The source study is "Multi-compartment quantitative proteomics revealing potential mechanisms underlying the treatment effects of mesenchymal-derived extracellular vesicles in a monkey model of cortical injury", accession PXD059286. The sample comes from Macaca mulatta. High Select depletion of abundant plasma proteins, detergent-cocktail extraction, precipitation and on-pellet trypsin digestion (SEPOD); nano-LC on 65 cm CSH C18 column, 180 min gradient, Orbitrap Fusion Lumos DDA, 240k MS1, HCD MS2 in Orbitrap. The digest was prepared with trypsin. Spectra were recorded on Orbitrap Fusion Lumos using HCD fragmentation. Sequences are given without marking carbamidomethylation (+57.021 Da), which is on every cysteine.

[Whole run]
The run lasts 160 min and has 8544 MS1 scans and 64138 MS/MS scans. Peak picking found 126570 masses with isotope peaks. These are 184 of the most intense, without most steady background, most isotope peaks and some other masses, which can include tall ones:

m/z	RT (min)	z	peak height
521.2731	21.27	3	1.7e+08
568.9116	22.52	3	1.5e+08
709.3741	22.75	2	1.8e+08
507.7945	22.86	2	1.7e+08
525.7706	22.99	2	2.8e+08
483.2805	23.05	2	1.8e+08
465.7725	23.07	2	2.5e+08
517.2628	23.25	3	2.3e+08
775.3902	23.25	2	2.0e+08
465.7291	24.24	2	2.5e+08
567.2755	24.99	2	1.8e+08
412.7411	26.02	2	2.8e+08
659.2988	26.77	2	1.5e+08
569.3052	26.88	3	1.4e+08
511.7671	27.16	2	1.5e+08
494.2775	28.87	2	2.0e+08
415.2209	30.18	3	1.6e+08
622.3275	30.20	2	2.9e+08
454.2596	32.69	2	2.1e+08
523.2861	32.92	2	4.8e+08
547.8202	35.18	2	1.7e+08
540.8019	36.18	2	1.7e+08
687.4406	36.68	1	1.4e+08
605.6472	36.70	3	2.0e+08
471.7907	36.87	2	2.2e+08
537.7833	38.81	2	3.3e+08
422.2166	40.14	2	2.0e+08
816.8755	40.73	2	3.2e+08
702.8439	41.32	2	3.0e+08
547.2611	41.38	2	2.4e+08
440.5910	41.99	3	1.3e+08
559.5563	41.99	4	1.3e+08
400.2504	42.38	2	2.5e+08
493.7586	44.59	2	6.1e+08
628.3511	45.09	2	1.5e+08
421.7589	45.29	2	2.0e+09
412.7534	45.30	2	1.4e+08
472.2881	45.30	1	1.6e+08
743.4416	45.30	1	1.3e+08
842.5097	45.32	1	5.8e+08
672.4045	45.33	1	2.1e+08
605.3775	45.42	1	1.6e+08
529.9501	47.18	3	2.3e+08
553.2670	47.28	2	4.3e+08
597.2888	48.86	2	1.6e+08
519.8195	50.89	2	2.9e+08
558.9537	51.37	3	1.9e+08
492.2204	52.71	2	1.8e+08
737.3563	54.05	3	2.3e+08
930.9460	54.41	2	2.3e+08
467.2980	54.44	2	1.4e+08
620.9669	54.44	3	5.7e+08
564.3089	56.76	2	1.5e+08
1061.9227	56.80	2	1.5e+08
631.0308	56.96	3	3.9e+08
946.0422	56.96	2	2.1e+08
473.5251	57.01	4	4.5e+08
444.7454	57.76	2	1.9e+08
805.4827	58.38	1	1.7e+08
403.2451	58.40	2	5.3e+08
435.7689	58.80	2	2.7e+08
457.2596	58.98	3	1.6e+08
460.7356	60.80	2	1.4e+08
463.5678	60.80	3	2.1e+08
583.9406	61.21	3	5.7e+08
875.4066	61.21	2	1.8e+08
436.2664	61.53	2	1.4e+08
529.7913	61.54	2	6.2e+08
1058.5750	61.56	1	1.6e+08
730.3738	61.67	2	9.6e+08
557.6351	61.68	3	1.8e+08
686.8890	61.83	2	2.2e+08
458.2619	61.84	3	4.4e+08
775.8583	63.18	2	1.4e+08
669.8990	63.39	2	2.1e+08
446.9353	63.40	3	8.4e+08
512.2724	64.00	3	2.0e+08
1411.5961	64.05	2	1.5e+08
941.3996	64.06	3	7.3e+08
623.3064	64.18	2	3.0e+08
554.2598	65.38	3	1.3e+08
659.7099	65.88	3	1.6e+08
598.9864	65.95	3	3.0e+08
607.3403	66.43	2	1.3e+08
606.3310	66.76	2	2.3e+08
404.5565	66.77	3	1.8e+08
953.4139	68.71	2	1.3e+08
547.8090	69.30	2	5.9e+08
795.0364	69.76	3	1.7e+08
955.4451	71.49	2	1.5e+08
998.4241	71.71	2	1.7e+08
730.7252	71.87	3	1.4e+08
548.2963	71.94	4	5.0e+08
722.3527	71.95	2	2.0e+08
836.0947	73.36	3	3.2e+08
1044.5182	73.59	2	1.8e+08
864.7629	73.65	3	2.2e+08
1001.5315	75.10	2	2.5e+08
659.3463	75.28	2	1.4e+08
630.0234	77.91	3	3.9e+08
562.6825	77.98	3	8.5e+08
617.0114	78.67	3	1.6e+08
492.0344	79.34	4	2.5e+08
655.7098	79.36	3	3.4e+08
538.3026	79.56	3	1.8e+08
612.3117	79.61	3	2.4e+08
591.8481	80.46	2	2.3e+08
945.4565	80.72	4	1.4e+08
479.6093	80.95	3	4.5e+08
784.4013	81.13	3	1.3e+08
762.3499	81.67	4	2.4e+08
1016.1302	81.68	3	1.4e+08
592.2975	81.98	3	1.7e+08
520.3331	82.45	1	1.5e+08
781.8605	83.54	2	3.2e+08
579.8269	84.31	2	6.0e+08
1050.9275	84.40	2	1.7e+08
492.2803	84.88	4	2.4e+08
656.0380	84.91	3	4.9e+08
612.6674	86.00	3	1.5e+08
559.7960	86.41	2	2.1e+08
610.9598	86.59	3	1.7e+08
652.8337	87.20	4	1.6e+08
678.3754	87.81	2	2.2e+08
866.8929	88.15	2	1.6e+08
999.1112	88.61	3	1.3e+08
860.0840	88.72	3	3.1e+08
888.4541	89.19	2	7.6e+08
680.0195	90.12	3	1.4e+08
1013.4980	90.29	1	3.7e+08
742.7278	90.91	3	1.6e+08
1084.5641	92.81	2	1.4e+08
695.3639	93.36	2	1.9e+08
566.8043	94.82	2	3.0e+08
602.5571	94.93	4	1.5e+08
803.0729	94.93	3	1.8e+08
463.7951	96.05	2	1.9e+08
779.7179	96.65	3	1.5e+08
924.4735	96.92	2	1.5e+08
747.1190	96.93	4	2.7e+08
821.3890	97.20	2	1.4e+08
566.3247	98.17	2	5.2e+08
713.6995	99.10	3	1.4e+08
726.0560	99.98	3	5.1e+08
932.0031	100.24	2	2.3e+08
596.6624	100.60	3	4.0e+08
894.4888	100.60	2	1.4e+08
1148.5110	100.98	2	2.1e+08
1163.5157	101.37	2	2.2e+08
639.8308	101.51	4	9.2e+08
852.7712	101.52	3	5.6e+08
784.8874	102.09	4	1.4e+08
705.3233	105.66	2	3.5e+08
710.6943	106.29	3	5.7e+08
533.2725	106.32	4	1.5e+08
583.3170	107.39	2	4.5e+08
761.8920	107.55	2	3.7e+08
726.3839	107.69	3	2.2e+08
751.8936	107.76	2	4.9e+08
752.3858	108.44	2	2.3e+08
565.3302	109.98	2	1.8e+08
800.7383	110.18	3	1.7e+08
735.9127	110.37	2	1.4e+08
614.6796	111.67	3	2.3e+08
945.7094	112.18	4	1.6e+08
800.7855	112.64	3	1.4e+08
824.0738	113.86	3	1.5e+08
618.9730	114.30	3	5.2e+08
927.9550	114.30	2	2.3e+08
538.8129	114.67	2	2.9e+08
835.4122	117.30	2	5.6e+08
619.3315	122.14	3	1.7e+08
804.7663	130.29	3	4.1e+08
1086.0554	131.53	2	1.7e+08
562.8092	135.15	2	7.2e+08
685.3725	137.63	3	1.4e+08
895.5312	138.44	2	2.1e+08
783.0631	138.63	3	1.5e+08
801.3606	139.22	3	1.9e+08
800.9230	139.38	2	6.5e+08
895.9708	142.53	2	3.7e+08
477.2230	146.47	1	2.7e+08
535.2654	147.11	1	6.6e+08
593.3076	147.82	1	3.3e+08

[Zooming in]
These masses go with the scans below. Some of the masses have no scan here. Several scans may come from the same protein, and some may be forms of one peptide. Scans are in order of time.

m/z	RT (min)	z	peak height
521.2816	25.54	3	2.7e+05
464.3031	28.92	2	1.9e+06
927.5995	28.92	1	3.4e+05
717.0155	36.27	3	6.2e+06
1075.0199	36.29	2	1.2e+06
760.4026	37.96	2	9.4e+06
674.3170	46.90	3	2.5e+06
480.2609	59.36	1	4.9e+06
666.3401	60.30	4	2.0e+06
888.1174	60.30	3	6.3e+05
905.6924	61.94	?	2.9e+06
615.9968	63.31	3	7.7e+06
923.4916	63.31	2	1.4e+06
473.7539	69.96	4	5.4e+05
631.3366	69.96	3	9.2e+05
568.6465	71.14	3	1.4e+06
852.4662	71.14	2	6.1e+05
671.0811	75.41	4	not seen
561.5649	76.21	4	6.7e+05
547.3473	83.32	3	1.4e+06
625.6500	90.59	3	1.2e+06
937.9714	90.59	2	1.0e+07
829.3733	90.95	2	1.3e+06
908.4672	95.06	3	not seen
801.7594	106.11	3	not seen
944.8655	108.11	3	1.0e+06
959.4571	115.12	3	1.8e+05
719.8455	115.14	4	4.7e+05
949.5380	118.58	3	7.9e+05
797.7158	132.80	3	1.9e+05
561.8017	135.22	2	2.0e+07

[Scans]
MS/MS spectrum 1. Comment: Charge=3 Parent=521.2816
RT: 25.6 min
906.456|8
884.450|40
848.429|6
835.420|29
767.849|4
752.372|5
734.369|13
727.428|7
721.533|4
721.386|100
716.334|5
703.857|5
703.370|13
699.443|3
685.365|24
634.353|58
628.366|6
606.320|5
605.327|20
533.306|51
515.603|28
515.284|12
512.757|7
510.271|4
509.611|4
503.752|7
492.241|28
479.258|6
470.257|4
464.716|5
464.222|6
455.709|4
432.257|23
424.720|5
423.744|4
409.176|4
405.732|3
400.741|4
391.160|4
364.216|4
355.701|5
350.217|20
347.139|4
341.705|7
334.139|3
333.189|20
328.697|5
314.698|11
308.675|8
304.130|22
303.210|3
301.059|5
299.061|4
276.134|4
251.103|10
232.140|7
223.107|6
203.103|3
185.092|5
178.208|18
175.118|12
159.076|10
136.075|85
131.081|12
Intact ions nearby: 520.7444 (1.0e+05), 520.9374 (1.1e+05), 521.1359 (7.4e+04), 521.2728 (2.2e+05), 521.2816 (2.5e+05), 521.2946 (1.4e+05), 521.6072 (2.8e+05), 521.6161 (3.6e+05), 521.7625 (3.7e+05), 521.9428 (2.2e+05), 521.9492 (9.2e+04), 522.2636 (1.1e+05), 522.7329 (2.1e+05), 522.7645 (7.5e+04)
Shortlist:
1. TRKGNVATEISTER (confidence 0.90)
Matched peaks: 835.420 is y7, 492.241 is y4, 515.603 is precursor-NH3 3+, 685.365 is b13-H2O 2+, 605.327 is y5, 734.369 is y6, 515.284 is precursor-H2O 3+, 175.118 is y1, 906.456 is y8, 727.428 is b7, 479.258 is b9 2+, 328.697 is b6 2+, 355.701 is b7-NH3 2+, 364.216 is b7 2+, 470.257 is b9-H2O 2+, 405.732 is b8-H2O 2+
Likely co-fragmented peptide: GTYSTTVTGR/2 at m/z 521.76, with 159.076 is b2, 232.140 is y2, 333.189 is y3, 409.176 is b4, 432.257 is y4, 533.306 is y5, 634.353 is y6, 721.386 is y7, 884.450 is y8

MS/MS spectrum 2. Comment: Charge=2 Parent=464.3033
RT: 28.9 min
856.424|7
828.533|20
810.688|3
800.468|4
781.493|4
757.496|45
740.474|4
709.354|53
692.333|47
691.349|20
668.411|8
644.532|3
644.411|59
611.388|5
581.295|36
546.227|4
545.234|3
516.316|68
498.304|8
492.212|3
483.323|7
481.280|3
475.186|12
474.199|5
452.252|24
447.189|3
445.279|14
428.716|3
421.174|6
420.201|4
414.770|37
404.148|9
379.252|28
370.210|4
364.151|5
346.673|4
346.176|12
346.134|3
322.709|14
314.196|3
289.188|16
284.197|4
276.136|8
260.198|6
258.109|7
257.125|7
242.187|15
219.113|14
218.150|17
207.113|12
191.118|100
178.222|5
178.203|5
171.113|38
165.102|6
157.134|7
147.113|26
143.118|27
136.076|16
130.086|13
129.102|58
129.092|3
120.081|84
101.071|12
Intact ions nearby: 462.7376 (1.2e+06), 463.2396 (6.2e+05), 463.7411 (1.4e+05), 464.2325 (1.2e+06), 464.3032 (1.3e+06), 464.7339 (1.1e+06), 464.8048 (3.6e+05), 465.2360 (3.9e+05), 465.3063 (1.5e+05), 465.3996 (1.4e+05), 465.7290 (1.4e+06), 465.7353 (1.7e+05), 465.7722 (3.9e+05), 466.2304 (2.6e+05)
Shortlist:
1. VALKAGQLK (confidence 0.99)
Matched peaks: 516.316 is y5, 644.411 is y6, 129.102 is y1-H2O, 757.496 is y7, 171.113 is b2, 414.770 is y8 2+, 379.252 is y7 2+, 143.118 is a2, 147.113 is y1, 828.533 is y8, 242.187 is y2-H2O, 445.279 is y4, 322.709 is y6 2+, 130.086 is y1-NH3, 101.071 is imm. Q, 668.411 is b7, 257.125 is int. AGQ, 260.198 is y2, 781.493 is b8, 740.474 is y7-NH3, 370.210 is int. AGQL, 284.197 is b3, 314.196 is y6-NH3 2+

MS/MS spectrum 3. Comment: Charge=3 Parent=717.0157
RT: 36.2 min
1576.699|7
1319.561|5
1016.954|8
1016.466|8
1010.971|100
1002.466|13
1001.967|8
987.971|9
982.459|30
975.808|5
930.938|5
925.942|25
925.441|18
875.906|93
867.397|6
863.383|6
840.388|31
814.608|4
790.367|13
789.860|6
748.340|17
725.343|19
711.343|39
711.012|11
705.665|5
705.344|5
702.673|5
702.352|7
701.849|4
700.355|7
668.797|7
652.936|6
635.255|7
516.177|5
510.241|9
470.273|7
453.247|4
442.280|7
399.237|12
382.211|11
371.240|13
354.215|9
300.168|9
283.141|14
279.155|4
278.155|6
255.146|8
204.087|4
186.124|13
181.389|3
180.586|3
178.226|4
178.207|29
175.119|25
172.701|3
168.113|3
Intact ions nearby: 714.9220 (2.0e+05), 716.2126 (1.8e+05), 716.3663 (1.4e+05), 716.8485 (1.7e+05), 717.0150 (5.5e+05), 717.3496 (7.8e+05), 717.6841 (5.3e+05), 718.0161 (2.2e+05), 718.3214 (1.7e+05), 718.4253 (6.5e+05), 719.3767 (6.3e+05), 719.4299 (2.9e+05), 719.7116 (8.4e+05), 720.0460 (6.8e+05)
Shortlist:
1. KGNVATEISTERDLGQCDR (confidence 0.99)
Matched peaks: 1010.971 is y18 2+, 875.906 is y15 2+, 711.343 is precursor-NH3 3+, 840.388 is y14 2+, 982.459 is y17 2+, 925.942 is y16 2+ isotope, 175.119 is y1, 725.343 is y12 2+, 925.441 is y16 2+, 748.340 is y6, 283.141 is b3-NH3, 186.124 is b2, 1002.466 is y18-NH3 2+, 371.240 is a4, 399.237 is b4, 711.012 is precursor-H2O 3+, 382.211 is b4-NH3, 987.971 is b18 2+, 510.241 is y8 2+, 300.168 is b3, 1001.967 is y18-H2O 2+, 442.280 is a5, 470.273 is b5, 635.255 is y5, 700.355 is b7, 668.797 is y11 2+, 789.860 is y13 2+, 867.397 is y15-NH3 2+, 1319.561 is y11-NH3, 453.247 is b5-NH3, 168.113 is b2-H2O

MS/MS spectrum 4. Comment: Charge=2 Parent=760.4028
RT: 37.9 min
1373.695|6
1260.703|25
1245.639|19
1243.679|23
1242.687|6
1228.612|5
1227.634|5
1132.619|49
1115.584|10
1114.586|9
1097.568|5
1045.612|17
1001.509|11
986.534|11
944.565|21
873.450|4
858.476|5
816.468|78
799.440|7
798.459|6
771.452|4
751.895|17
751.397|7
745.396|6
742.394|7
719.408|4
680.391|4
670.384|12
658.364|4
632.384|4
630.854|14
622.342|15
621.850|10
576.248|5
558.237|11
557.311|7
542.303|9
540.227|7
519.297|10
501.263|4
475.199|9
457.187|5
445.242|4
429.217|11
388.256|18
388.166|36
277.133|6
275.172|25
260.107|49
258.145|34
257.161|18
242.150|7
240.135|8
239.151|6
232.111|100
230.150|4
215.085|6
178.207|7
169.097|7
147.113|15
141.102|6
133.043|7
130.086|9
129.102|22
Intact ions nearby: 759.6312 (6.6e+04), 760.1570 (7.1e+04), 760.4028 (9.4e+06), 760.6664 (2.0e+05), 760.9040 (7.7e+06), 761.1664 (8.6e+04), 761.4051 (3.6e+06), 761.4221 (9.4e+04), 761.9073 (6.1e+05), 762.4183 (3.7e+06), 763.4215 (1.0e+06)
Shortlist:
1. CVQSTKPSLMIQK (confidence 0.99)
Matched peaks: 232.111 is a2, 816.468 is y7, 260.107 is b2, 388.166 is b3, 258.145 is y2-NH3, 1260.703 is y11, 275.172 is y2, 1243.679 is y11-NH3, 129.102 is y1-H2O, 944.565 is y8, 1245.639 is b11, 388.256 is y3, 257.161 is y2-H2O, 1045.612 is y9, 751.895 is precursor-NH3 2+, 622.342 is y11-NH3 2+, 147.113 is y1, 630.854 is y11 2+, 429.217 is int. PSLM, 1001.509 is b9, 558.237 is b5-H2O, 621.850 is y11-H2O 2+, 519.297 is y4, 542.303 is int. PSLMI, 130.086 is y1-NH3, 475.199 is b4, 751.397 is precursor-H2O 2+, 799.440 is y7-NH3, 133.043 is a1, 242.150 is int. IQ, 798.459 is y7-H2O, 1242.687 is y11-H2O, 1373.695 is b12, 457.187 is b4-H2O, 576.248 is b5, 1227.634 is b11-H2O, 1228.612 is b11-NH3, 719.408 is y6, 632.384 is y5, 230.150 is int. TK, 501.263 is b9 2+, 445.242 is int. QSTK, 680.391 is y12 2+

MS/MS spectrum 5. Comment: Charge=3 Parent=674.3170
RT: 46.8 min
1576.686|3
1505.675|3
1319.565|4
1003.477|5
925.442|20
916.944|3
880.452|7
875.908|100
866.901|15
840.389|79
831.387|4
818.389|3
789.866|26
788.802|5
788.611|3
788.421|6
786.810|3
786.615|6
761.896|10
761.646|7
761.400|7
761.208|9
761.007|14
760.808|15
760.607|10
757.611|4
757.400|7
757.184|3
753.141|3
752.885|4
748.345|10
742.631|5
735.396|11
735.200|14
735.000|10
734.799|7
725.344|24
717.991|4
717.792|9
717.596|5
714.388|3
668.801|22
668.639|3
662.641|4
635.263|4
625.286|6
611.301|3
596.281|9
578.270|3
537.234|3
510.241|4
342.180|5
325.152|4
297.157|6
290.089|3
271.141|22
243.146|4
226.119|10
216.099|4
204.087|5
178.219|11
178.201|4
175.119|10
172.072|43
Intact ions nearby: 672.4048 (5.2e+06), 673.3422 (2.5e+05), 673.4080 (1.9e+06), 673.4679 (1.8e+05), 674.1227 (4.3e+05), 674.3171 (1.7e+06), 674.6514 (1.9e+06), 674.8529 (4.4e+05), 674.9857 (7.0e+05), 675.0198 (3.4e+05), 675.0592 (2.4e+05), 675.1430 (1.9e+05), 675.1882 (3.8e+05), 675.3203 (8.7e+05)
Relative to scan 3, the neutral mass is about 128.10 Da lighter. Recurring here: that scan's y6, y8 2+, y11 2+, y12 2+, y13 2+, y14 2+, y15 2+ and y16 2+. Shifted by that mass: scan 3's b3 to 172.072 (b2 here), b4 to 271.141 (b3 here), b5 to 342.180 (b4 here).
Shortlist:
1. GNVATEISTERDLGQCDR (confidence 0.99)
Matched peaks: 875.908 is y15 2+, 840.389 is y14 2+, 172.072 is b2, 789.866 is y13 2+, 725.344 is y12 2+, 271.141 is b3, 668.801 is y11 2+, 925.442 is y16 2+, 866.901 is y15-H2O 2+, 175.119 is y1, 748.345 is y6, 625.286 is y10 2+, 342.180 is b4, 243.146 is a3, 831.387 is y14-H2O 2+, 325.152 is b4-NH3, 635.263 is y5, 1319.565 is y11-NH3, 510.241 is y8 2+, 668.639 is precursor-NH3 3+

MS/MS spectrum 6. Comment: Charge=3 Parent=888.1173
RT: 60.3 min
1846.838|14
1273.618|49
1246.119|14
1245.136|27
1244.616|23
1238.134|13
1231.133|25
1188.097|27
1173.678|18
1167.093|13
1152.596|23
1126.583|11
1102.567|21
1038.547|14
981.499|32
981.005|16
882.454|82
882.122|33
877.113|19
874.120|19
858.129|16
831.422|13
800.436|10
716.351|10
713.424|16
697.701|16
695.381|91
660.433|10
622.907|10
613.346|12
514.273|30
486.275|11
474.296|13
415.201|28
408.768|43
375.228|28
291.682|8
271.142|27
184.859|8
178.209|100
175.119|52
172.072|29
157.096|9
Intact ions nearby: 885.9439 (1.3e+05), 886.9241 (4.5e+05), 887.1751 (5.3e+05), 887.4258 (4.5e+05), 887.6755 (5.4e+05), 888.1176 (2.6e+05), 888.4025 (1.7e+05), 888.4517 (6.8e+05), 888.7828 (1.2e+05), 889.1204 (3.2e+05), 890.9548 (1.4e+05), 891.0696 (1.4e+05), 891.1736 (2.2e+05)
Compared with scan 5, this peptide measures about 641.40 Da heavier. Recurring here: that scan's b2, b3 and y1. Moved by the same mass, divided by the ion's charge: scan 5's y16 2+ to 1246.119 (y21 2+ here).
Shortlist:
1. GNVATEISTERDLGQCDRFKPIR (confidence 0.90)
Matched peaks: 695.381 is y11 2+, 882.454 is precursor-NH3 3+, 175.119 is y1, 1273.618 is b12, 408.768 is y6 2+, 882.122 is precursor-H2O 3+, 981.499 is y16-NH3 2+ isotope, 172.072 is b2, 271.142 is b3, 1188.097 is b21 2+, 1244.616 is b22 2+, 1152.596 is y19-NH3 2+, 981.005 is y16-NH3 2+, 1246.119 is y21 2+, 1846.838 is b17, 660.433 is y5

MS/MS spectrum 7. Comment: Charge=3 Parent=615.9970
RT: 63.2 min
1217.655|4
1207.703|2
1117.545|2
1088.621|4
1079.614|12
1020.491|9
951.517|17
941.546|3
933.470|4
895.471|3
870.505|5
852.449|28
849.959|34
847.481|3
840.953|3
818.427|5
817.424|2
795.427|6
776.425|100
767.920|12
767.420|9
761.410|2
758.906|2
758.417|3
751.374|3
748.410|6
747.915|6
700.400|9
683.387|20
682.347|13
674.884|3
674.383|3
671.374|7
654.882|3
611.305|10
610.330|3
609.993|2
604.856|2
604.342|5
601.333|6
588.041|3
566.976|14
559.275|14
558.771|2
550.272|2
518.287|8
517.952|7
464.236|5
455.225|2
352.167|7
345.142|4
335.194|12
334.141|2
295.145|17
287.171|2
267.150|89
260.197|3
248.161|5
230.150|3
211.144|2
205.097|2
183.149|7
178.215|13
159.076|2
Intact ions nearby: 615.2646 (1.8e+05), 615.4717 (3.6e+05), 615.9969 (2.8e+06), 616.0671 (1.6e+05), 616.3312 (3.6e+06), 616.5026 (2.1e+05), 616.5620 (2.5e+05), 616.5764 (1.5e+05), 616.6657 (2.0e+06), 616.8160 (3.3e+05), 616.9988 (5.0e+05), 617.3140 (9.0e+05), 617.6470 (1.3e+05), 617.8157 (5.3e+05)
Shortlist:
1. FFGEGTKKVGLAFESTK (confidence 0.99)
Matched peaks: 776.425 is y15 2+, 267.150 is a2, 849.959 is y16 2+, 852.449 is y8, 683.387 is y13 2+, 951.517 is y9, 295.145 is b2, 566.976 is y16 3+, 682.347 is y6, 1079.614 is y10, 335.194 is y3, 767.920 is y15-H2O 2+ isotope, 611.305 is y5, 767.420 is y15-H2O 2+, 518.287 is y15 3+ isotope, 517.952 is y15 3+, 352.167 is b3, 748.410 is y14 2+ isotope, 747.915 is y14 2+, 795.427 is y7, 464.236 is y4, 248.161 is y2, 345.142 is int. GEGT, 230.150 is y2-H2O, 674.884 is y13-NH3 2+, 610.330 is precursor-H2O 3+ isotope, 840.953 is y16-H2O 2+, 674.383 is y13-H2O 2+, 895.471 is b8, 654.882 is y12 2+, 1207.703 is y11, 205.097 is int. FG, 334.141 is int. FGE, 609.993 is precursor-H2O 3+, 287.171 is int. GTK, 159.076 is int. GT

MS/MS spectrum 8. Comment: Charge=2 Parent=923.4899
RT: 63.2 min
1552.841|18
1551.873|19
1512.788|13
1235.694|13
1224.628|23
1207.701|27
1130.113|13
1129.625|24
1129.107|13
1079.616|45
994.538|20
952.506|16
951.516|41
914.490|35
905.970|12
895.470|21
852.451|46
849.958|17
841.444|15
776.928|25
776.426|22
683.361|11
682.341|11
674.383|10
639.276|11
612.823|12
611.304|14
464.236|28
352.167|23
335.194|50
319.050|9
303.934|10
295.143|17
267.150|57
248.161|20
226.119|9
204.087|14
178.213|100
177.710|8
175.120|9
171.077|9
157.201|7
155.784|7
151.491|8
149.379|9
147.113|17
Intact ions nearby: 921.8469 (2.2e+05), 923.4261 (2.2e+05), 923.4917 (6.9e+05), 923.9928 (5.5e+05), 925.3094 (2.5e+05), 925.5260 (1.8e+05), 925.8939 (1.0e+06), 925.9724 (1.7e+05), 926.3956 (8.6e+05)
The same neutral mass as scan 7, in a different charge state and at about the same time. Recurring here: scan 7's y5, y6, y8, y9, y10, y11, y15 2+ and y16 2+.
Shortlist:
1. FFGEGTKKVGLAFESTK (confidence 0.99)
Matched peaks: 267.150 is a2, 335.194 is y3, 852.451 is y8, 1079.616 is y10, 951.516 is y9, 914.490 is precursor-H2O 2+, 464.236 is y4, 1207.701 is y11, 776.928 is y15 2+ isotope, 352.167 is b3, 776.426 is y15 2+, 895.470 is b8, 248.161 is y2, 994.538 is b9, 147.113 is y1, 849.958 is y16 2+, 295.143 is b2, 841.444 is b16-H2O 2+, 611.304 is y5, 1235.694 is b12, 683.361 is b13-NH3 2+, 639.276 is b6, 682.341 is y6, 674.383 is y13-H2O 2+

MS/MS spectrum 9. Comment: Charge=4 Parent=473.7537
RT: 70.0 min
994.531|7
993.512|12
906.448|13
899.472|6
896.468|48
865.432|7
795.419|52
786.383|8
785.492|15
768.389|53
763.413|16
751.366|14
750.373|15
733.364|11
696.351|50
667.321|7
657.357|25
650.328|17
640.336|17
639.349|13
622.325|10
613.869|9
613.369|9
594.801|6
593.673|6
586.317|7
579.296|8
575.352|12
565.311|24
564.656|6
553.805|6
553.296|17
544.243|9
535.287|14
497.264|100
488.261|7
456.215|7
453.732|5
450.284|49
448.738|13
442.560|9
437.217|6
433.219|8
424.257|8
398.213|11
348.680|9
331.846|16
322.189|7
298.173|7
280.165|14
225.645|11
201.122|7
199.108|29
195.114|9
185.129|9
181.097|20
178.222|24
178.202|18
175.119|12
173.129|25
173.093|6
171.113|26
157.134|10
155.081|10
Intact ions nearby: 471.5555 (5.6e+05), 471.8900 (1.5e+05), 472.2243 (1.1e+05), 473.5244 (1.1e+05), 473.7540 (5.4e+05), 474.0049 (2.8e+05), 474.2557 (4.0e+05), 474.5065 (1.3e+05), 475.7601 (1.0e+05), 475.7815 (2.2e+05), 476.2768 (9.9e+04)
Shortlist:
1. EALKESQLPTVMDFRK (confidence 0.90)
Matched peaks: 497.264 is y8 2+, 768.389 is b7-H2O, 795.419 is y6, 696.351 is y5, 450.284 is y3, 896.468 is y7, 199.108 is int. PT, 171.113 is int. PT-CO, 173.129 is int. TV-CO, 565.311 is y4, 181.097 is int. PT-H2O, 640.336 is b6-H2O, 553.296 is b5-H2O, 331.846 is y8 3+, 448.738 is y7 2+, 993.512 is y8, 398.213 is y6 2+, 225.645 is y3 2+, 157.134 is int. AL-CO, 185.129 is int. AL, 348.680 is y5 2+, 544.243 is int. PTVMD, 424.257 is b4-H2O, 488.261 is y8-H2O 2+, 201.122 is int. TV, 173.093 is a2, 553.805 is y9 2+

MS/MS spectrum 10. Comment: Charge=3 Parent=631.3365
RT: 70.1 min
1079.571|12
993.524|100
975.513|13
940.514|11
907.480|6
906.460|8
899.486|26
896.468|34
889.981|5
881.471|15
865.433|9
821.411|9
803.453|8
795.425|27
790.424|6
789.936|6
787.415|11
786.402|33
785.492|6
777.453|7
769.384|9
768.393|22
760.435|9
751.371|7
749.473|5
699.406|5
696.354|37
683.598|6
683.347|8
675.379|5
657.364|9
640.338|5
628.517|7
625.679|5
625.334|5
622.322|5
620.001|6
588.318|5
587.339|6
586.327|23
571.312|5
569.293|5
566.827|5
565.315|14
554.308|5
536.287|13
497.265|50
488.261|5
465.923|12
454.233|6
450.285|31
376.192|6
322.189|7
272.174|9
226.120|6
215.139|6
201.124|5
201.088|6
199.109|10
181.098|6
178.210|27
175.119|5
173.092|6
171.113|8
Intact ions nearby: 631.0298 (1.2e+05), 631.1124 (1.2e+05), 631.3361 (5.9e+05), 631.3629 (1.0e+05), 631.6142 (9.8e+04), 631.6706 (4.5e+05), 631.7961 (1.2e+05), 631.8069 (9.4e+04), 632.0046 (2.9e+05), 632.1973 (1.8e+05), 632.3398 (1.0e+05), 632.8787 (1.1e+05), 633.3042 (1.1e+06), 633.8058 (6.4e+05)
Same neutral mass as scan 9, in a different charge state and at about the same time. Shared peaks include scan 9's y3, y4, y5, y6, y7, y8 and y8 2+.
Shortlist:
1. EALKESQLPTVMDFRK (confidence 0.99)
Matched peaks: 993.524 is y8, 497.265 is y8 2+, 696.354 is y5, 896.468 is y7, 786.402 is b7, 450.285 is y3, 795.425 is y6, 899.486 is b8, 768.393 is b7-H2O, 881.471 is b8-H2O, 565.315 is y4, 975.513 is y8-H2O, 1079.571 is b10-H2O, 199.109 is int. PT, 769.384 is b7-NH3, 171.113 is int. PT-CO, 173.092 is a2, 201.088 is b2, 181.098 is int. PT-H2O, 488.261 is y8-H2O 2+, 625.334 is precursor-H2O 3+, 640.338 is b6-H2O, 571.312 is b5, 201.124 is int. TV

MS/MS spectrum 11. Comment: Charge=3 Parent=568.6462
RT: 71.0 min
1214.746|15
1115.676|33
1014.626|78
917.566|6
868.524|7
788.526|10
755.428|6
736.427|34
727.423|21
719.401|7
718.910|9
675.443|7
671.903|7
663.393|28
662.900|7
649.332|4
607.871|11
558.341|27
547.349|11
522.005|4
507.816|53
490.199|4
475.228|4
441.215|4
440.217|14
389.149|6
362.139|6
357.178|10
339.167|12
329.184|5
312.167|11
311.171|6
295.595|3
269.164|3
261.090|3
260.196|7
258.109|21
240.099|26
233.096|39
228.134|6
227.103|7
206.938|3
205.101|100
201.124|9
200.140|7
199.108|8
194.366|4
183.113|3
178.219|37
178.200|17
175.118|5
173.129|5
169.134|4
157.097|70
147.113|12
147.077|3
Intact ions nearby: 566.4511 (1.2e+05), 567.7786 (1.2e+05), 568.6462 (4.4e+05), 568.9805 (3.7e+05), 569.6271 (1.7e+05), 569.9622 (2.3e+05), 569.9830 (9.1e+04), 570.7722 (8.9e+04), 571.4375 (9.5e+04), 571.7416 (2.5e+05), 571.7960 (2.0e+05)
Shortlist:
1. TMEQVTPELKSSILK (confidence 0.99)
Matched peaks: 205.101 is a2, 1014.626 is y9, 507.816 is y9 2+, 233.096 is b2, 736.427 is y13 2+, 1115.676 is y10, 663.393 is y12-NH3 2+, 558.341 is y10 2+, 240.099 is int. EQ-H2O, 258.109 is int. EQ, 727.423 is y13-H2O 2+, 1214.746 is y11, 147.113 is y1, 339.167 is int. EQV-H2O, 547.349 is y5, 607.871 is y11 2+, 357.178 is int. EQV, 788.526 is y7, 201.124 is int. VT, 199.108 is int. TP, 227.103 is int. PE, 260.196 is y2, 675.443 is y6, 662.900 is y12-H2O 2+, 200.140 is int. QV-CO, 671.903 is y12 2+, 362.139 is b3, 228.134 is int. QV, 917.566 is y8, 389.149 is int. MEQ, 311.171 is int. QVT-H2O, 173.129 is int. VT-CO, 329.184 is int. QVT, 490.199 is b4, 183.113 is int. VT-H2O, 261.090 is int. ME

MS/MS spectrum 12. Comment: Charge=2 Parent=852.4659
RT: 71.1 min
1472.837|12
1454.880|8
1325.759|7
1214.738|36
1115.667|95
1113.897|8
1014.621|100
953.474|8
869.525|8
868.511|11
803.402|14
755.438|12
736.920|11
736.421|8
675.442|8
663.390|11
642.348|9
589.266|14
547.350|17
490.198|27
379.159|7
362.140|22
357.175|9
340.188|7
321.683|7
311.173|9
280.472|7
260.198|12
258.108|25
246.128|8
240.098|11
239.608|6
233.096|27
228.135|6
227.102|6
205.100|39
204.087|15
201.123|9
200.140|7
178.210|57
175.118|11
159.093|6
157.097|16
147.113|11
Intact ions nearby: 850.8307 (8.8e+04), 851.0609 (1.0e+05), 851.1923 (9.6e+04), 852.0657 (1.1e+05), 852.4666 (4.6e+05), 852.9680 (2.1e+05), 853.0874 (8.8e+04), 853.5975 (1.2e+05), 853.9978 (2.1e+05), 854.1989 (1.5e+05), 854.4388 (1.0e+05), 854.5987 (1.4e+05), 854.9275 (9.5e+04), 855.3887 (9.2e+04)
The same neutral mass as scan 11, at another charge and at about the same time. Shared peaks include scan 11's y1, y2, y5, y6, y9, y10, y11 and y13 2+.
Shortlist:
1. TMEQVTPELKSSILK (confidence 0.99)
Matched peaks: 1014.621 is y9, 1115.667 is y10, 205.100 is a2, 1214.738 is y11, 490.198 is b4, 233.096 is b2, 258.108 is int. EQ, 362.140 is b3, 547.350 is y5, 589.266 is b5, 260.198 is y2, 147.113 is y1, 736.920 is y13 2+ isotope, 240.098 is int. EQ-H2O, 663.390 is y12-NH3 2+, 357.175 is int. EQV, 642.348 is int. PELKSS, 201.123 is int. VT, 736.421 is y13 2+, 675.442 is y6, 1325.759 is y12-NH3, 340.188 is int. PEL, 200.140 is int. QV-CO, 227.102 is int. PE, 228.135 is int. QV

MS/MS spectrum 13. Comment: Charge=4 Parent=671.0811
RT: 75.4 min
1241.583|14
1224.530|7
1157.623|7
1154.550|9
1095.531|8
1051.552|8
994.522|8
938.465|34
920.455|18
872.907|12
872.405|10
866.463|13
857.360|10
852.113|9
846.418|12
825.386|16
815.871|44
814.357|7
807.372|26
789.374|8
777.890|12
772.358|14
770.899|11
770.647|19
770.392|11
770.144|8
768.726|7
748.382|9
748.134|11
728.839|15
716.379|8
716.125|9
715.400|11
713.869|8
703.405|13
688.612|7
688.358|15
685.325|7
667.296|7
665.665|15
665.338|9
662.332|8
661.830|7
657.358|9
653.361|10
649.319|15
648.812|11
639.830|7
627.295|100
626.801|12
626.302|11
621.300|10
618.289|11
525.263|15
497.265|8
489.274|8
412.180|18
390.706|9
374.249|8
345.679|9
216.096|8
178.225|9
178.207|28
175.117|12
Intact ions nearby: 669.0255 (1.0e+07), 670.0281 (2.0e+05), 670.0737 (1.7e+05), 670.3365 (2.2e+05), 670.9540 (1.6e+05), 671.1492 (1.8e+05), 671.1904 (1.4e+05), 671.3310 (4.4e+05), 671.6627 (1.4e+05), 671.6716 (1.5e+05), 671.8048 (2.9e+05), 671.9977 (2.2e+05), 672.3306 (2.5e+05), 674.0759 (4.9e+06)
Shortlist:
1. GMTHPLSTLISSSQSCQYTLDAKR (confidence 0.99)
Matched peaks: 815.871 is y14 2+, 938.465 is b9, 807.372 is b8-H2O, 920.455 is b9-H2O, 825.386 is b8, 728.839 is y12 2+, 1241.583 is y10, 772.358 is y13 2+, 866.463 is y7, 703.405 is y6, 872.907 is y15 2+ isotope, 175.117 is y1, 621.300 is y10 2+, 872.405 is y15 2+, 1154.550 is y9, 374.249 is y3, 1051.552 is b10, 489.274 is y4, 994.522 is y8, 685.325 is y11 2+

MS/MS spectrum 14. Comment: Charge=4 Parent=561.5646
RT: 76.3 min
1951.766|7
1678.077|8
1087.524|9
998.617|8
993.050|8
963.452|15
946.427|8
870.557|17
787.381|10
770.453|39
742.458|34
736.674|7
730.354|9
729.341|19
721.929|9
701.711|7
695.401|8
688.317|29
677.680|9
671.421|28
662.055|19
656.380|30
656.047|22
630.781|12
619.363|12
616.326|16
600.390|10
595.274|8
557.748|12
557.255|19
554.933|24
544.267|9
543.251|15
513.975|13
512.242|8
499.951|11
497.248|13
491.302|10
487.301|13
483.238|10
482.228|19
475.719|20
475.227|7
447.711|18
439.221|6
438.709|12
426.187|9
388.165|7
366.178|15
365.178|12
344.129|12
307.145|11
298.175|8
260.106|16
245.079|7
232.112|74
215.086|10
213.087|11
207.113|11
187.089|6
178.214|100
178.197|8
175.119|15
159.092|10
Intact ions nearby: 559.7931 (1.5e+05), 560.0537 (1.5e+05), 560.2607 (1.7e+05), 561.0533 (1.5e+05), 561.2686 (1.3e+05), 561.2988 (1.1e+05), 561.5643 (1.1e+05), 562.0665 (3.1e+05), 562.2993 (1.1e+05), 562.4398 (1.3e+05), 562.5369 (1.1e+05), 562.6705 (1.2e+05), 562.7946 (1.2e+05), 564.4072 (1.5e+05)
Relative to scan 4, this peptide measures about 723.44 Da heavier. Shared peaks include scan 4's b2 and b3. Moved by the same mass: that scan's y1 to 870.557 (y8 here), y2 to 998.617 (y9 here).
Shortlist:
1. CVQSTKPSLMIQKAAIQALR (confidence 0.99)
Matched peaks: 232.112 is a2, 770.453 is y14 2+, 742.458 is y7, 671.421 is y6, 662.055 is y18 3+, 870.557 is y8, 260.106 is b2, 175.119 is y1, 513.975 is y14 3+, 487.301 is y4, 619.363 is y17 3+, 600.390 is y5, 491.302 is y9-NH3 2+, 721.929 is y13 2+, 298.175 is int. PSL, 998.617 is y9, 388.165 is b3

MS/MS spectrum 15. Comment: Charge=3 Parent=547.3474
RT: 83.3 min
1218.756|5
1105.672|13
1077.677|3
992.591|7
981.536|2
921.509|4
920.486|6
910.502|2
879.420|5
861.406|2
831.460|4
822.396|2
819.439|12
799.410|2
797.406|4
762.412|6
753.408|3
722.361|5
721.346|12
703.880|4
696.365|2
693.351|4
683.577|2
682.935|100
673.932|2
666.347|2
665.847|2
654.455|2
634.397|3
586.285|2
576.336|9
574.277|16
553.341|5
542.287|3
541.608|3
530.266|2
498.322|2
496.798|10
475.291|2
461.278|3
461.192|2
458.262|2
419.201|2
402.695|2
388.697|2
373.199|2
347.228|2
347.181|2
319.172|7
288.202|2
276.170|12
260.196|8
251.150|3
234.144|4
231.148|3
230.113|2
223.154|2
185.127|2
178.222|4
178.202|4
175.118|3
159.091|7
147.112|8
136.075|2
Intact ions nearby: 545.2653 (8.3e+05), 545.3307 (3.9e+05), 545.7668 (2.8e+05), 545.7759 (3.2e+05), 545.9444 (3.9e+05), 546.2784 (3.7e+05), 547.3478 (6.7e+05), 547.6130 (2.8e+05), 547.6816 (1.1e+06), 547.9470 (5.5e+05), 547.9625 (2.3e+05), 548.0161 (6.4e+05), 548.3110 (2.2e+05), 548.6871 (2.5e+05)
Shortlist:
1. FKPIRTGVSPLALIK (confidence 0.90)
Matched peaks: 682.935 is y13 2+, 276.170 is b2, 147.112 is y1, 260.196 is y2, 634.397 is y12 2+, 673.932 is y13-H2O 2+, 654.455 is y6, 498.322 is y14 3+

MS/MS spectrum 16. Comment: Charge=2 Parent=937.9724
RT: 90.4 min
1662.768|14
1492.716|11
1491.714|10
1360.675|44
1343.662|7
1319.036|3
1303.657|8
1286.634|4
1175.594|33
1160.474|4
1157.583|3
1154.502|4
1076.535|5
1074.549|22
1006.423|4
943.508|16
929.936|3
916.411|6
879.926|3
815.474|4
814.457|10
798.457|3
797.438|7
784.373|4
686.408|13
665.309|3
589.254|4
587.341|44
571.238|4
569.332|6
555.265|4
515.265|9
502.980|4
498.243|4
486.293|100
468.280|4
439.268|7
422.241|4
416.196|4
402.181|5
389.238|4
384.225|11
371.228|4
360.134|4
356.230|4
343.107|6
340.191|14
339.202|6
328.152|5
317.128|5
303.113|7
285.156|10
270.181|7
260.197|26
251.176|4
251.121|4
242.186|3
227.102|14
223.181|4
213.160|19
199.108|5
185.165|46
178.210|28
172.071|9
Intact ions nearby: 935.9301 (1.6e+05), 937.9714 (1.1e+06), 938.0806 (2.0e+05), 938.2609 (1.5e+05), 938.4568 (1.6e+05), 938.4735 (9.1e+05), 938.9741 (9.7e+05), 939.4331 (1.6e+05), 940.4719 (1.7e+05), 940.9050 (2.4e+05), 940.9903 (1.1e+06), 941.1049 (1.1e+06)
Shortlist:
1. VIGNMGQTMEQVTPELK (confidence 0.99)
Matched peaks: 486.293 is y4, 185.165 is a2, 587.341 is y5, 1360.675 is y12, 1175.594 is y10, 260.197 is y2, 1074.549 is y9, 213.160 is b2, 943.508 is y8, 227.102 is int. PE, 1662.768 is y15, 686.408 is y6, 384.225 is b4, 1492.716 is y13 isotope, 1491.714 is y13, 285.156 is int. IGN, 515.265 is b5, 172.071 is int. GN, 1303.657 is y11, 797.438 is y7-NH3, 1343.662 is y12-NH3, 270.181 is b3, 303.113 is int. GNM, 569.332 is y5-H2O, 317.128 is int. MGQ, 199.108 is int. TP, 328.152 is int. TPE, 356.230 is a4, 468.280 is y4-H2O, 555.265 is b6-NH3, 360.134 is int. GNMG, 1286.634 is y11-NH3, 416.196 is int. IGNM, 784.373 is b8-NH3, 389.238 is y3, 371.228 is y3-H2O, 498.243 is b5-NH3, 1157.583 is y10-H2O, 879.926 is y16-NH3 2+, 242.186 is a3

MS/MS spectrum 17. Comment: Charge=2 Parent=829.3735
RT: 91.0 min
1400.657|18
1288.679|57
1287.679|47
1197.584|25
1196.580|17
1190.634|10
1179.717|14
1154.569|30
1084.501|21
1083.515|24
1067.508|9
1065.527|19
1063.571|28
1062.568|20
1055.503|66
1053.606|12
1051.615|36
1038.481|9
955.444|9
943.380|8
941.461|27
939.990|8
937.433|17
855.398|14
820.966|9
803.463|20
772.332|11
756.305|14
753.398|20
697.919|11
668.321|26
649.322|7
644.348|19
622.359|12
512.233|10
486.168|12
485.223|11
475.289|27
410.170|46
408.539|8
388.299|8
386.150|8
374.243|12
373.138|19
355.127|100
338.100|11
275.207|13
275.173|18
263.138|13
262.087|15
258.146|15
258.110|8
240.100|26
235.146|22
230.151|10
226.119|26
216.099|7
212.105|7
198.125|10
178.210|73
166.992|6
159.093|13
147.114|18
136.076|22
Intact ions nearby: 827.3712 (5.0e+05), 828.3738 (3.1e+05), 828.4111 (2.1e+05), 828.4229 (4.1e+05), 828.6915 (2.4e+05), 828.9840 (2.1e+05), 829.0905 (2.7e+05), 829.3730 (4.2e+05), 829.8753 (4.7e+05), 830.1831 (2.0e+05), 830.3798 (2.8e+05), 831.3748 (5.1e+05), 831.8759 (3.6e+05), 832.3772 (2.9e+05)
Shortlist:
1. EQDMVNGMMFTVQK (confidence 0.99)
Matched peaks: 355.127 is b3-H2O, 1055.503 is y9, 1154.569 is y10, 941.461 is y8, 475.289 is y4, 240.100 is b2-H2O, 753.398 is y6, 373.138 is b3, 1400.657 is y12, 147.114 is y1, 275.173 is y2, 258.146 is y2-NH3, 756.305 is b7-H2O, 622.359 is y5, 486.168 is b4-H2O, 374.243 is y3, 1038.481 is y9-NH3, 258.110 is b2

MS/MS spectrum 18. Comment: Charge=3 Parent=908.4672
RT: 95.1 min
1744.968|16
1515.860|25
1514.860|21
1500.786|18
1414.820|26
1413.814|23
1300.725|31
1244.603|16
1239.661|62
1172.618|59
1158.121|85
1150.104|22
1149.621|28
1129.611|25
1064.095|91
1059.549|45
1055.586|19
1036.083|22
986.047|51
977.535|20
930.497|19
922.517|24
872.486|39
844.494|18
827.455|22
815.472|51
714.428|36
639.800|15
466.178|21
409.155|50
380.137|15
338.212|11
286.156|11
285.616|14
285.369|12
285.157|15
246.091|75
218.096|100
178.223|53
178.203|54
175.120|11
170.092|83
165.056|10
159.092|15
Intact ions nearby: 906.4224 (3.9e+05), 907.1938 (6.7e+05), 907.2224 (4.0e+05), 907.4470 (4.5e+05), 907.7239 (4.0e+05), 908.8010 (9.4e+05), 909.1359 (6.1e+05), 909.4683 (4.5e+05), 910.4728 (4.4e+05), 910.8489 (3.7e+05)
Shortlist:
1. NMYGMGVQVTQTLKLEDTPKINSR (confidence 0.99)
Matched peaks: 218.096 is a2, 1064.095 is y19 2+, 1158.121 is y21 2+, 246.091 is b2, 1239.661 is y22 2+, 1172.618 is y10, 986.047 is y17 2+, 815.472 is y7, 409.155 is b3, 1059.549 is y9, 872.486 is y15 2+, 714.428 is y6, 1300.725 is y11, 1149.621 is y21-NH3 2+, 1414.820 is y12 isotope, 1515.860 is y13 isotope, 1129.611 is y20 2+, 1413.814 is y12, 1514.860 is y13, 466.178 is b4, 977.535 is y17-NH3 2+, 930.497 is y8, 1055.586 is y19-NH3 2+, 285.157 is int. GVQ, 175.120 is y1

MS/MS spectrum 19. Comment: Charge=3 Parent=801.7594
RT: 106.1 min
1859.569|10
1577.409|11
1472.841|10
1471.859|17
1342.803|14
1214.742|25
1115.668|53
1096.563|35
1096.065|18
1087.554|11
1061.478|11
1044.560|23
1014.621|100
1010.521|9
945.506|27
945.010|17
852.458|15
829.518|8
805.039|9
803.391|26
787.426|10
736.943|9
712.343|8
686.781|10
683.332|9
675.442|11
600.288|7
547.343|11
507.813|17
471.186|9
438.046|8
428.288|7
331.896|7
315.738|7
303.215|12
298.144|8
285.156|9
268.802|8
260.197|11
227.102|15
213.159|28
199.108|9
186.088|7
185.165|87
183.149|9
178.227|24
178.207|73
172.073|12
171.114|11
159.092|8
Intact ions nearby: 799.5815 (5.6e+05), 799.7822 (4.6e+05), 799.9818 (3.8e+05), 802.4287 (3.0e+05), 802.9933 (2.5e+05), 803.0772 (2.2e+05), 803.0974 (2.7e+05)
Relative to scan 16, this peptide measures about 528.33 Da heavier. Shared peaks include that scan's b2 and y2. Moved by the same mass: scan 16's y4 to 1014.621 (y9 here), y5 to 1115.668 (y10 here), y6 to 1214.742 (y11 here), y8 to 1471.859 (y13 here).
Shortlist:
1. VIGNMGQTMEQVTPELKSSILK (confidence 0.99)
Matched peaks: 1014.621 is y9, 185.165 is a2, 1115.668 is y10, 1096.563 is y20 2+ isotope, 213.159 is b2, 945.506 is y17 2+ isotope, 1214.742 is y11, 1096.065 is y20 2+, 507.813 is y9 2+, 945.010 is y17 2+, 1471.859 is y13, 227.102 is int. PE, 852.458 is y15 2+, 1342.803 is y12, 172.073 is int. GN, 1061.478 is b10, 675.442 is y6, 260.197 is y2, 547.343 is y5, 171.114 is int. IG, 1087.554 is y20-NH3 2+, 1010.521 is y18 2+, 285.156 is int. IGN, 199.108 is int. TP, 186.088 is int. GQ

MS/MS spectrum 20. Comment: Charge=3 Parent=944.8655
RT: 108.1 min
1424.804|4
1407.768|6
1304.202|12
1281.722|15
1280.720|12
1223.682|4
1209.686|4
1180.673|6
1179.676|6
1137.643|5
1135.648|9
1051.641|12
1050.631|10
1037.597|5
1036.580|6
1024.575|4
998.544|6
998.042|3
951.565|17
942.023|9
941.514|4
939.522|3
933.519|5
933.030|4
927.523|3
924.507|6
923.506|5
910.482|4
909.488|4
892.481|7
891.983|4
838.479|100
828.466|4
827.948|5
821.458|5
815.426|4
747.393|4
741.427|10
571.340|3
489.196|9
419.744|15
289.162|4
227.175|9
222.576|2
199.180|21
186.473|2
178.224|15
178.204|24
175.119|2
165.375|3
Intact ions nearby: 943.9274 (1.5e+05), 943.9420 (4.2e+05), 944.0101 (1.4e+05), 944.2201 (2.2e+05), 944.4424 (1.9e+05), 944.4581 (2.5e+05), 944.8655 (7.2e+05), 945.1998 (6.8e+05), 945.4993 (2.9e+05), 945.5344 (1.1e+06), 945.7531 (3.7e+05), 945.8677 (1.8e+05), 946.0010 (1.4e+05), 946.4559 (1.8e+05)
Shortlist:
1. LLSGSNTLHLVSTTKTEVIPPLIENR (confidence 0.90)
Matched peaks: 838.479 is y7, 199.180 is a2, 951.565 is y8, 1281.722 is y11 isotope, 419.744 is y7 2+, 1280.720 is y11, 1051.641 is y9 isotope, 741.427 is y6, 1050.631 is y9, 1135.648 is b11, 227.175 is b2, 892.481 is b17 2+ isotope, 1180.673 is y10 isotope, 1179.676 is y10, 1036.580 is b10, 821.458 is y7-NH3, 289.162 is y2, 891.983 is b17 2+, 941.514 is b18 2+, 175.119 is y1

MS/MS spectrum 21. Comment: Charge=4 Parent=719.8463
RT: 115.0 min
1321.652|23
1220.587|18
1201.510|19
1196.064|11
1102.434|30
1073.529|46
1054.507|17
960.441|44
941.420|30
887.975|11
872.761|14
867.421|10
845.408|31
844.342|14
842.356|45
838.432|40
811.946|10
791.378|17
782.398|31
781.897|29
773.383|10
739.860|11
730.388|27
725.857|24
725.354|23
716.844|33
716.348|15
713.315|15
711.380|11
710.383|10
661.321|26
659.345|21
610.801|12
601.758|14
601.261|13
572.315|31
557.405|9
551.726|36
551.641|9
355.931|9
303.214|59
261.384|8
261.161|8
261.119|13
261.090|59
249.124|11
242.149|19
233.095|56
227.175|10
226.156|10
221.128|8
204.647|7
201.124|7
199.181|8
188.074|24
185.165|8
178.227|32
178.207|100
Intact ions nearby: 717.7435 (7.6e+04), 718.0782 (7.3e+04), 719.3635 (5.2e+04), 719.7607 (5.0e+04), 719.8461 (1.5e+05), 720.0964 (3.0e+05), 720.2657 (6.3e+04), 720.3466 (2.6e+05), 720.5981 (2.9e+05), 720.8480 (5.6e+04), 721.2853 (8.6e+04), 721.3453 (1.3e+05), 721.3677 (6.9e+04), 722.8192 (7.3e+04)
Shortlist:
1. MEPKDEDQEVLLQTFLDDASPGDKR (confidence 0.99)
Matched peaks: 261.090 is b2, 303.214 is y2, 233.095 is a2, 1073.529 is y10, 960.441 is y9, 838.432 is y15 2+, 551.726 is b9 2+, 716.844 is y13-NH3 2+, 572.315 is y5, 782.398 is y14 2+ isotope, 845.408 is y8, 1102.434 is b9, 781.897 is y14 2+, 730.388 is y7, 661.321 is y12 2+, 725.857 is y13 2+ isotope, 725.354 is y13 2+, 1321.652 is y12, 659.345 is y6, 242.149 is int. LQ, 1201.510 is b10, 1220.587 is y11, 713.315 is int. PKDEDQ, 716.348 is y19 3+, 872.761 is y23 3+, 601.261 is b5, 610.801 is y11 2+, 887.975 is y16 2+, 1196.064 is y21 2+, 249.124 is int. TF, 773.383 is y14-NH3 2+, 226.156 is int. PK, 227.175 is int. LL, 221.128 is int. TF-CO, 199.181 is int. LL-CO, 261.161 is int. FL

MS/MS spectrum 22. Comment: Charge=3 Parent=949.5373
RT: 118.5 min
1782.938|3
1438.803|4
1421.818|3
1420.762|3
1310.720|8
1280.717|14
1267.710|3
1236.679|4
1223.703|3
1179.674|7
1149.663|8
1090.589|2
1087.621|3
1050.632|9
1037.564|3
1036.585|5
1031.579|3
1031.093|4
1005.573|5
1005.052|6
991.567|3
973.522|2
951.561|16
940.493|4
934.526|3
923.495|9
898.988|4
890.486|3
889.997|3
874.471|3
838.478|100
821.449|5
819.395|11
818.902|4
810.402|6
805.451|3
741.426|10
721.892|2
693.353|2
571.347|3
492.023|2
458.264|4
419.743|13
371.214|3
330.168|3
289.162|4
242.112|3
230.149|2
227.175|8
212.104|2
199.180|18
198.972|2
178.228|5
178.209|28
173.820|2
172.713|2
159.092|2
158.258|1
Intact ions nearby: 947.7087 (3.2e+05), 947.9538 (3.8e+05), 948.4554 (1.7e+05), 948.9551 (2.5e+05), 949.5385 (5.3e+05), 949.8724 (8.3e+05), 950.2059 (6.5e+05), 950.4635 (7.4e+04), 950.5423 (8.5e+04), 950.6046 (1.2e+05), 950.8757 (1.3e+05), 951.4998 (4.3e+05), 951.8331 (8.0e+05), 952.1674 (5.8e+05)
Shortlist: unassigned

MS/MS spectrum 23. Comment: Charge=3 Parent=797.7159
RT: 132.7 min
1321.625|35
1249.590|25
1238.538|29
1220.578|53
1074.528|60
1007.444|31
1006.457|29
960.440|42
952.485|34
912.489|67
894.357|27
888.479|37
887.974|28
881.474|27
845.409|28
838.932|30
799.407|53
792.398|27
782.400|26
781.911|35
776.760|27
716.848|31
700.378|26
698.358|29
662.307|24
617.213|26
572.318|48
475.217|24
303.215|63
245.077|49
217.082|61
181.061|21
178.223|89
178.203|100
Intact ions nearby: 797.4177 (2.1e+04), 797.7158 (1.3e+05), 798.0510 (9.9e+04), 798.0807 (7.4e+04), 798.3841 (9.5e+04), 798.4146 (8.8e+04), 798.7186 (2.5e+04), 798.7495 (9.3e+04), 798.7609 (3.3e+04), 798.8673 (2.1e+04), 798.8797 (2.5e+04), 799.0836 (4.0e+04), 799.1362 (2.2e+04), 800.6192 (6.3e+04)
Compared with scan 21, the neutral mass is about 485.23 Da lighter. Shared peaks include that scan's y2, y5, y8, y9, y11, y12 and y16 2+. Moved by the same mass: scan 21's b9 to 617.213 (b5 here).
Shortlist:
1. DEDQEVLLQTFLDDASPGDKR (confidence 0.90)
Matched peaks: 303.215 is y2, 217.082 is a2, 1220.578 is y11, 245.077 is b2, 572.318 is y5, 960.440 is y9, 888.479 is y16 2+ isotope, 1321.625 is y12, 952.485 is y17 2+, 716.848 is y13-NH3 2+, 845.409 is y8, 887.974 is y16 2+, 617.213 is b5

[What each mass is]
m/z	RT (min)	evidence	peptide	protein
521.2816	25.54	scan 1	TRKGNVATEISTER	APOB
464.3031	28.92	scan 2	VALKAGQLK	APOB
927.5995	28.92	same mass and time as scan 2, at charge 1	VALKAGQLK	APOB
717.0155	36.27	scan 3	KGNVATEISTERDLGQCDR	APOB
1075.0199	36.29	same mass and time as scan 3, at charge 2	KGNVATEISTERDLGQCDR	APOB
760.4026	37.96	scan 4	CVQSTKPSLMIQK	APOB
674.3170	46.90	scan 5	GNVATEISTERDLGQCDR	APOB
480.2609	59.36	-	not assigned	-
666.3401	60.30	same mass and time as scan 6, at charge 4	GNVATEISTERDLGQCDRFKPIR	APOB
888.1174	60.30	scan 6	GNVATEISTERDLGQCDRFKPIR	APOB
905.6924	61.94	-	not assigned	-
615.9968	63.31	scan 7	FFGEGTKKVGLAFESTK	APOB
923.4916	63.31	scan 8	FFGEGTKKVGLAFESTK	APOB
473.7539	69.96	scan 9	EALKESQLPTVMDFRK	APOB
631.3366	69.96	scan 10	EALKESQLPTVMDFRK	APOB
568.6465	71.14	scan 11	TMEQVTPELKSSILK	APOB
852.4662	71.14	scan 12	TMEQVTPELKSSILK	APOB
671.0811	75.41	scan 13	GMTHPLSTLISSSQSCQYTLDAKR	APOB
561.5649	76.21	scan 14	CVQSTKPSLMIQKAAIQALR	APOB
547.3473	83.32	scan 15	FKPIRTGVSPLALIK	APOB
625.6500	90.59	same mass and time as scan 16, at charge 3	VIGNMGQTMEQVTPELK	APOB
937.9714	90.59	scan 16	VIGNMGQTMEQVTPELK	APOB
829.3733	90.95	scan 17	EQDMVNGMMFTVQK	APOB
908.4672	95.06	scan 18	NMYGMGVQVTQTLKLEDTPKINSR	APOB
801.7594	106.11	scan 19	VIGNMGQTMEQVTPELKSSILK	APOB
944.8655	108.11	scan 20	LLSGSNTLHLVSTTKTEVIPPLIENR	APOB
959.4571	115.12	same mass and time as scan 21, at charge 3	MEPKDEDQEVLLQTFLDDASPGDKR	APOB
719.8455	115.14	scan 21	MEPKDEDQEVLLQTFLDDASPGDKR	APOB
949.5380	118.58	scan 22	not assigned	-
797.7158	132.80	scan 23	DEDQEVLLQTFLDDASPGDKR	APOB
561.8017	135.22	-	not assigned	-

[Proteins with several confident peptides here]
- Scans 1, 2, 3, 4, 5, 6, 7, 8, 9, 10, 11, 12, 13, 14, 15, 16, 17, 18, 19, 20, 21 and 23: 19 peptides of Apolipoprotein B-100 (APOB, F7CEU1). These scans cover residues 190-249, 270-310, 487-528, 530-554, 613-628, 743-756, 911-919 and 931-956 of its 4555 residues.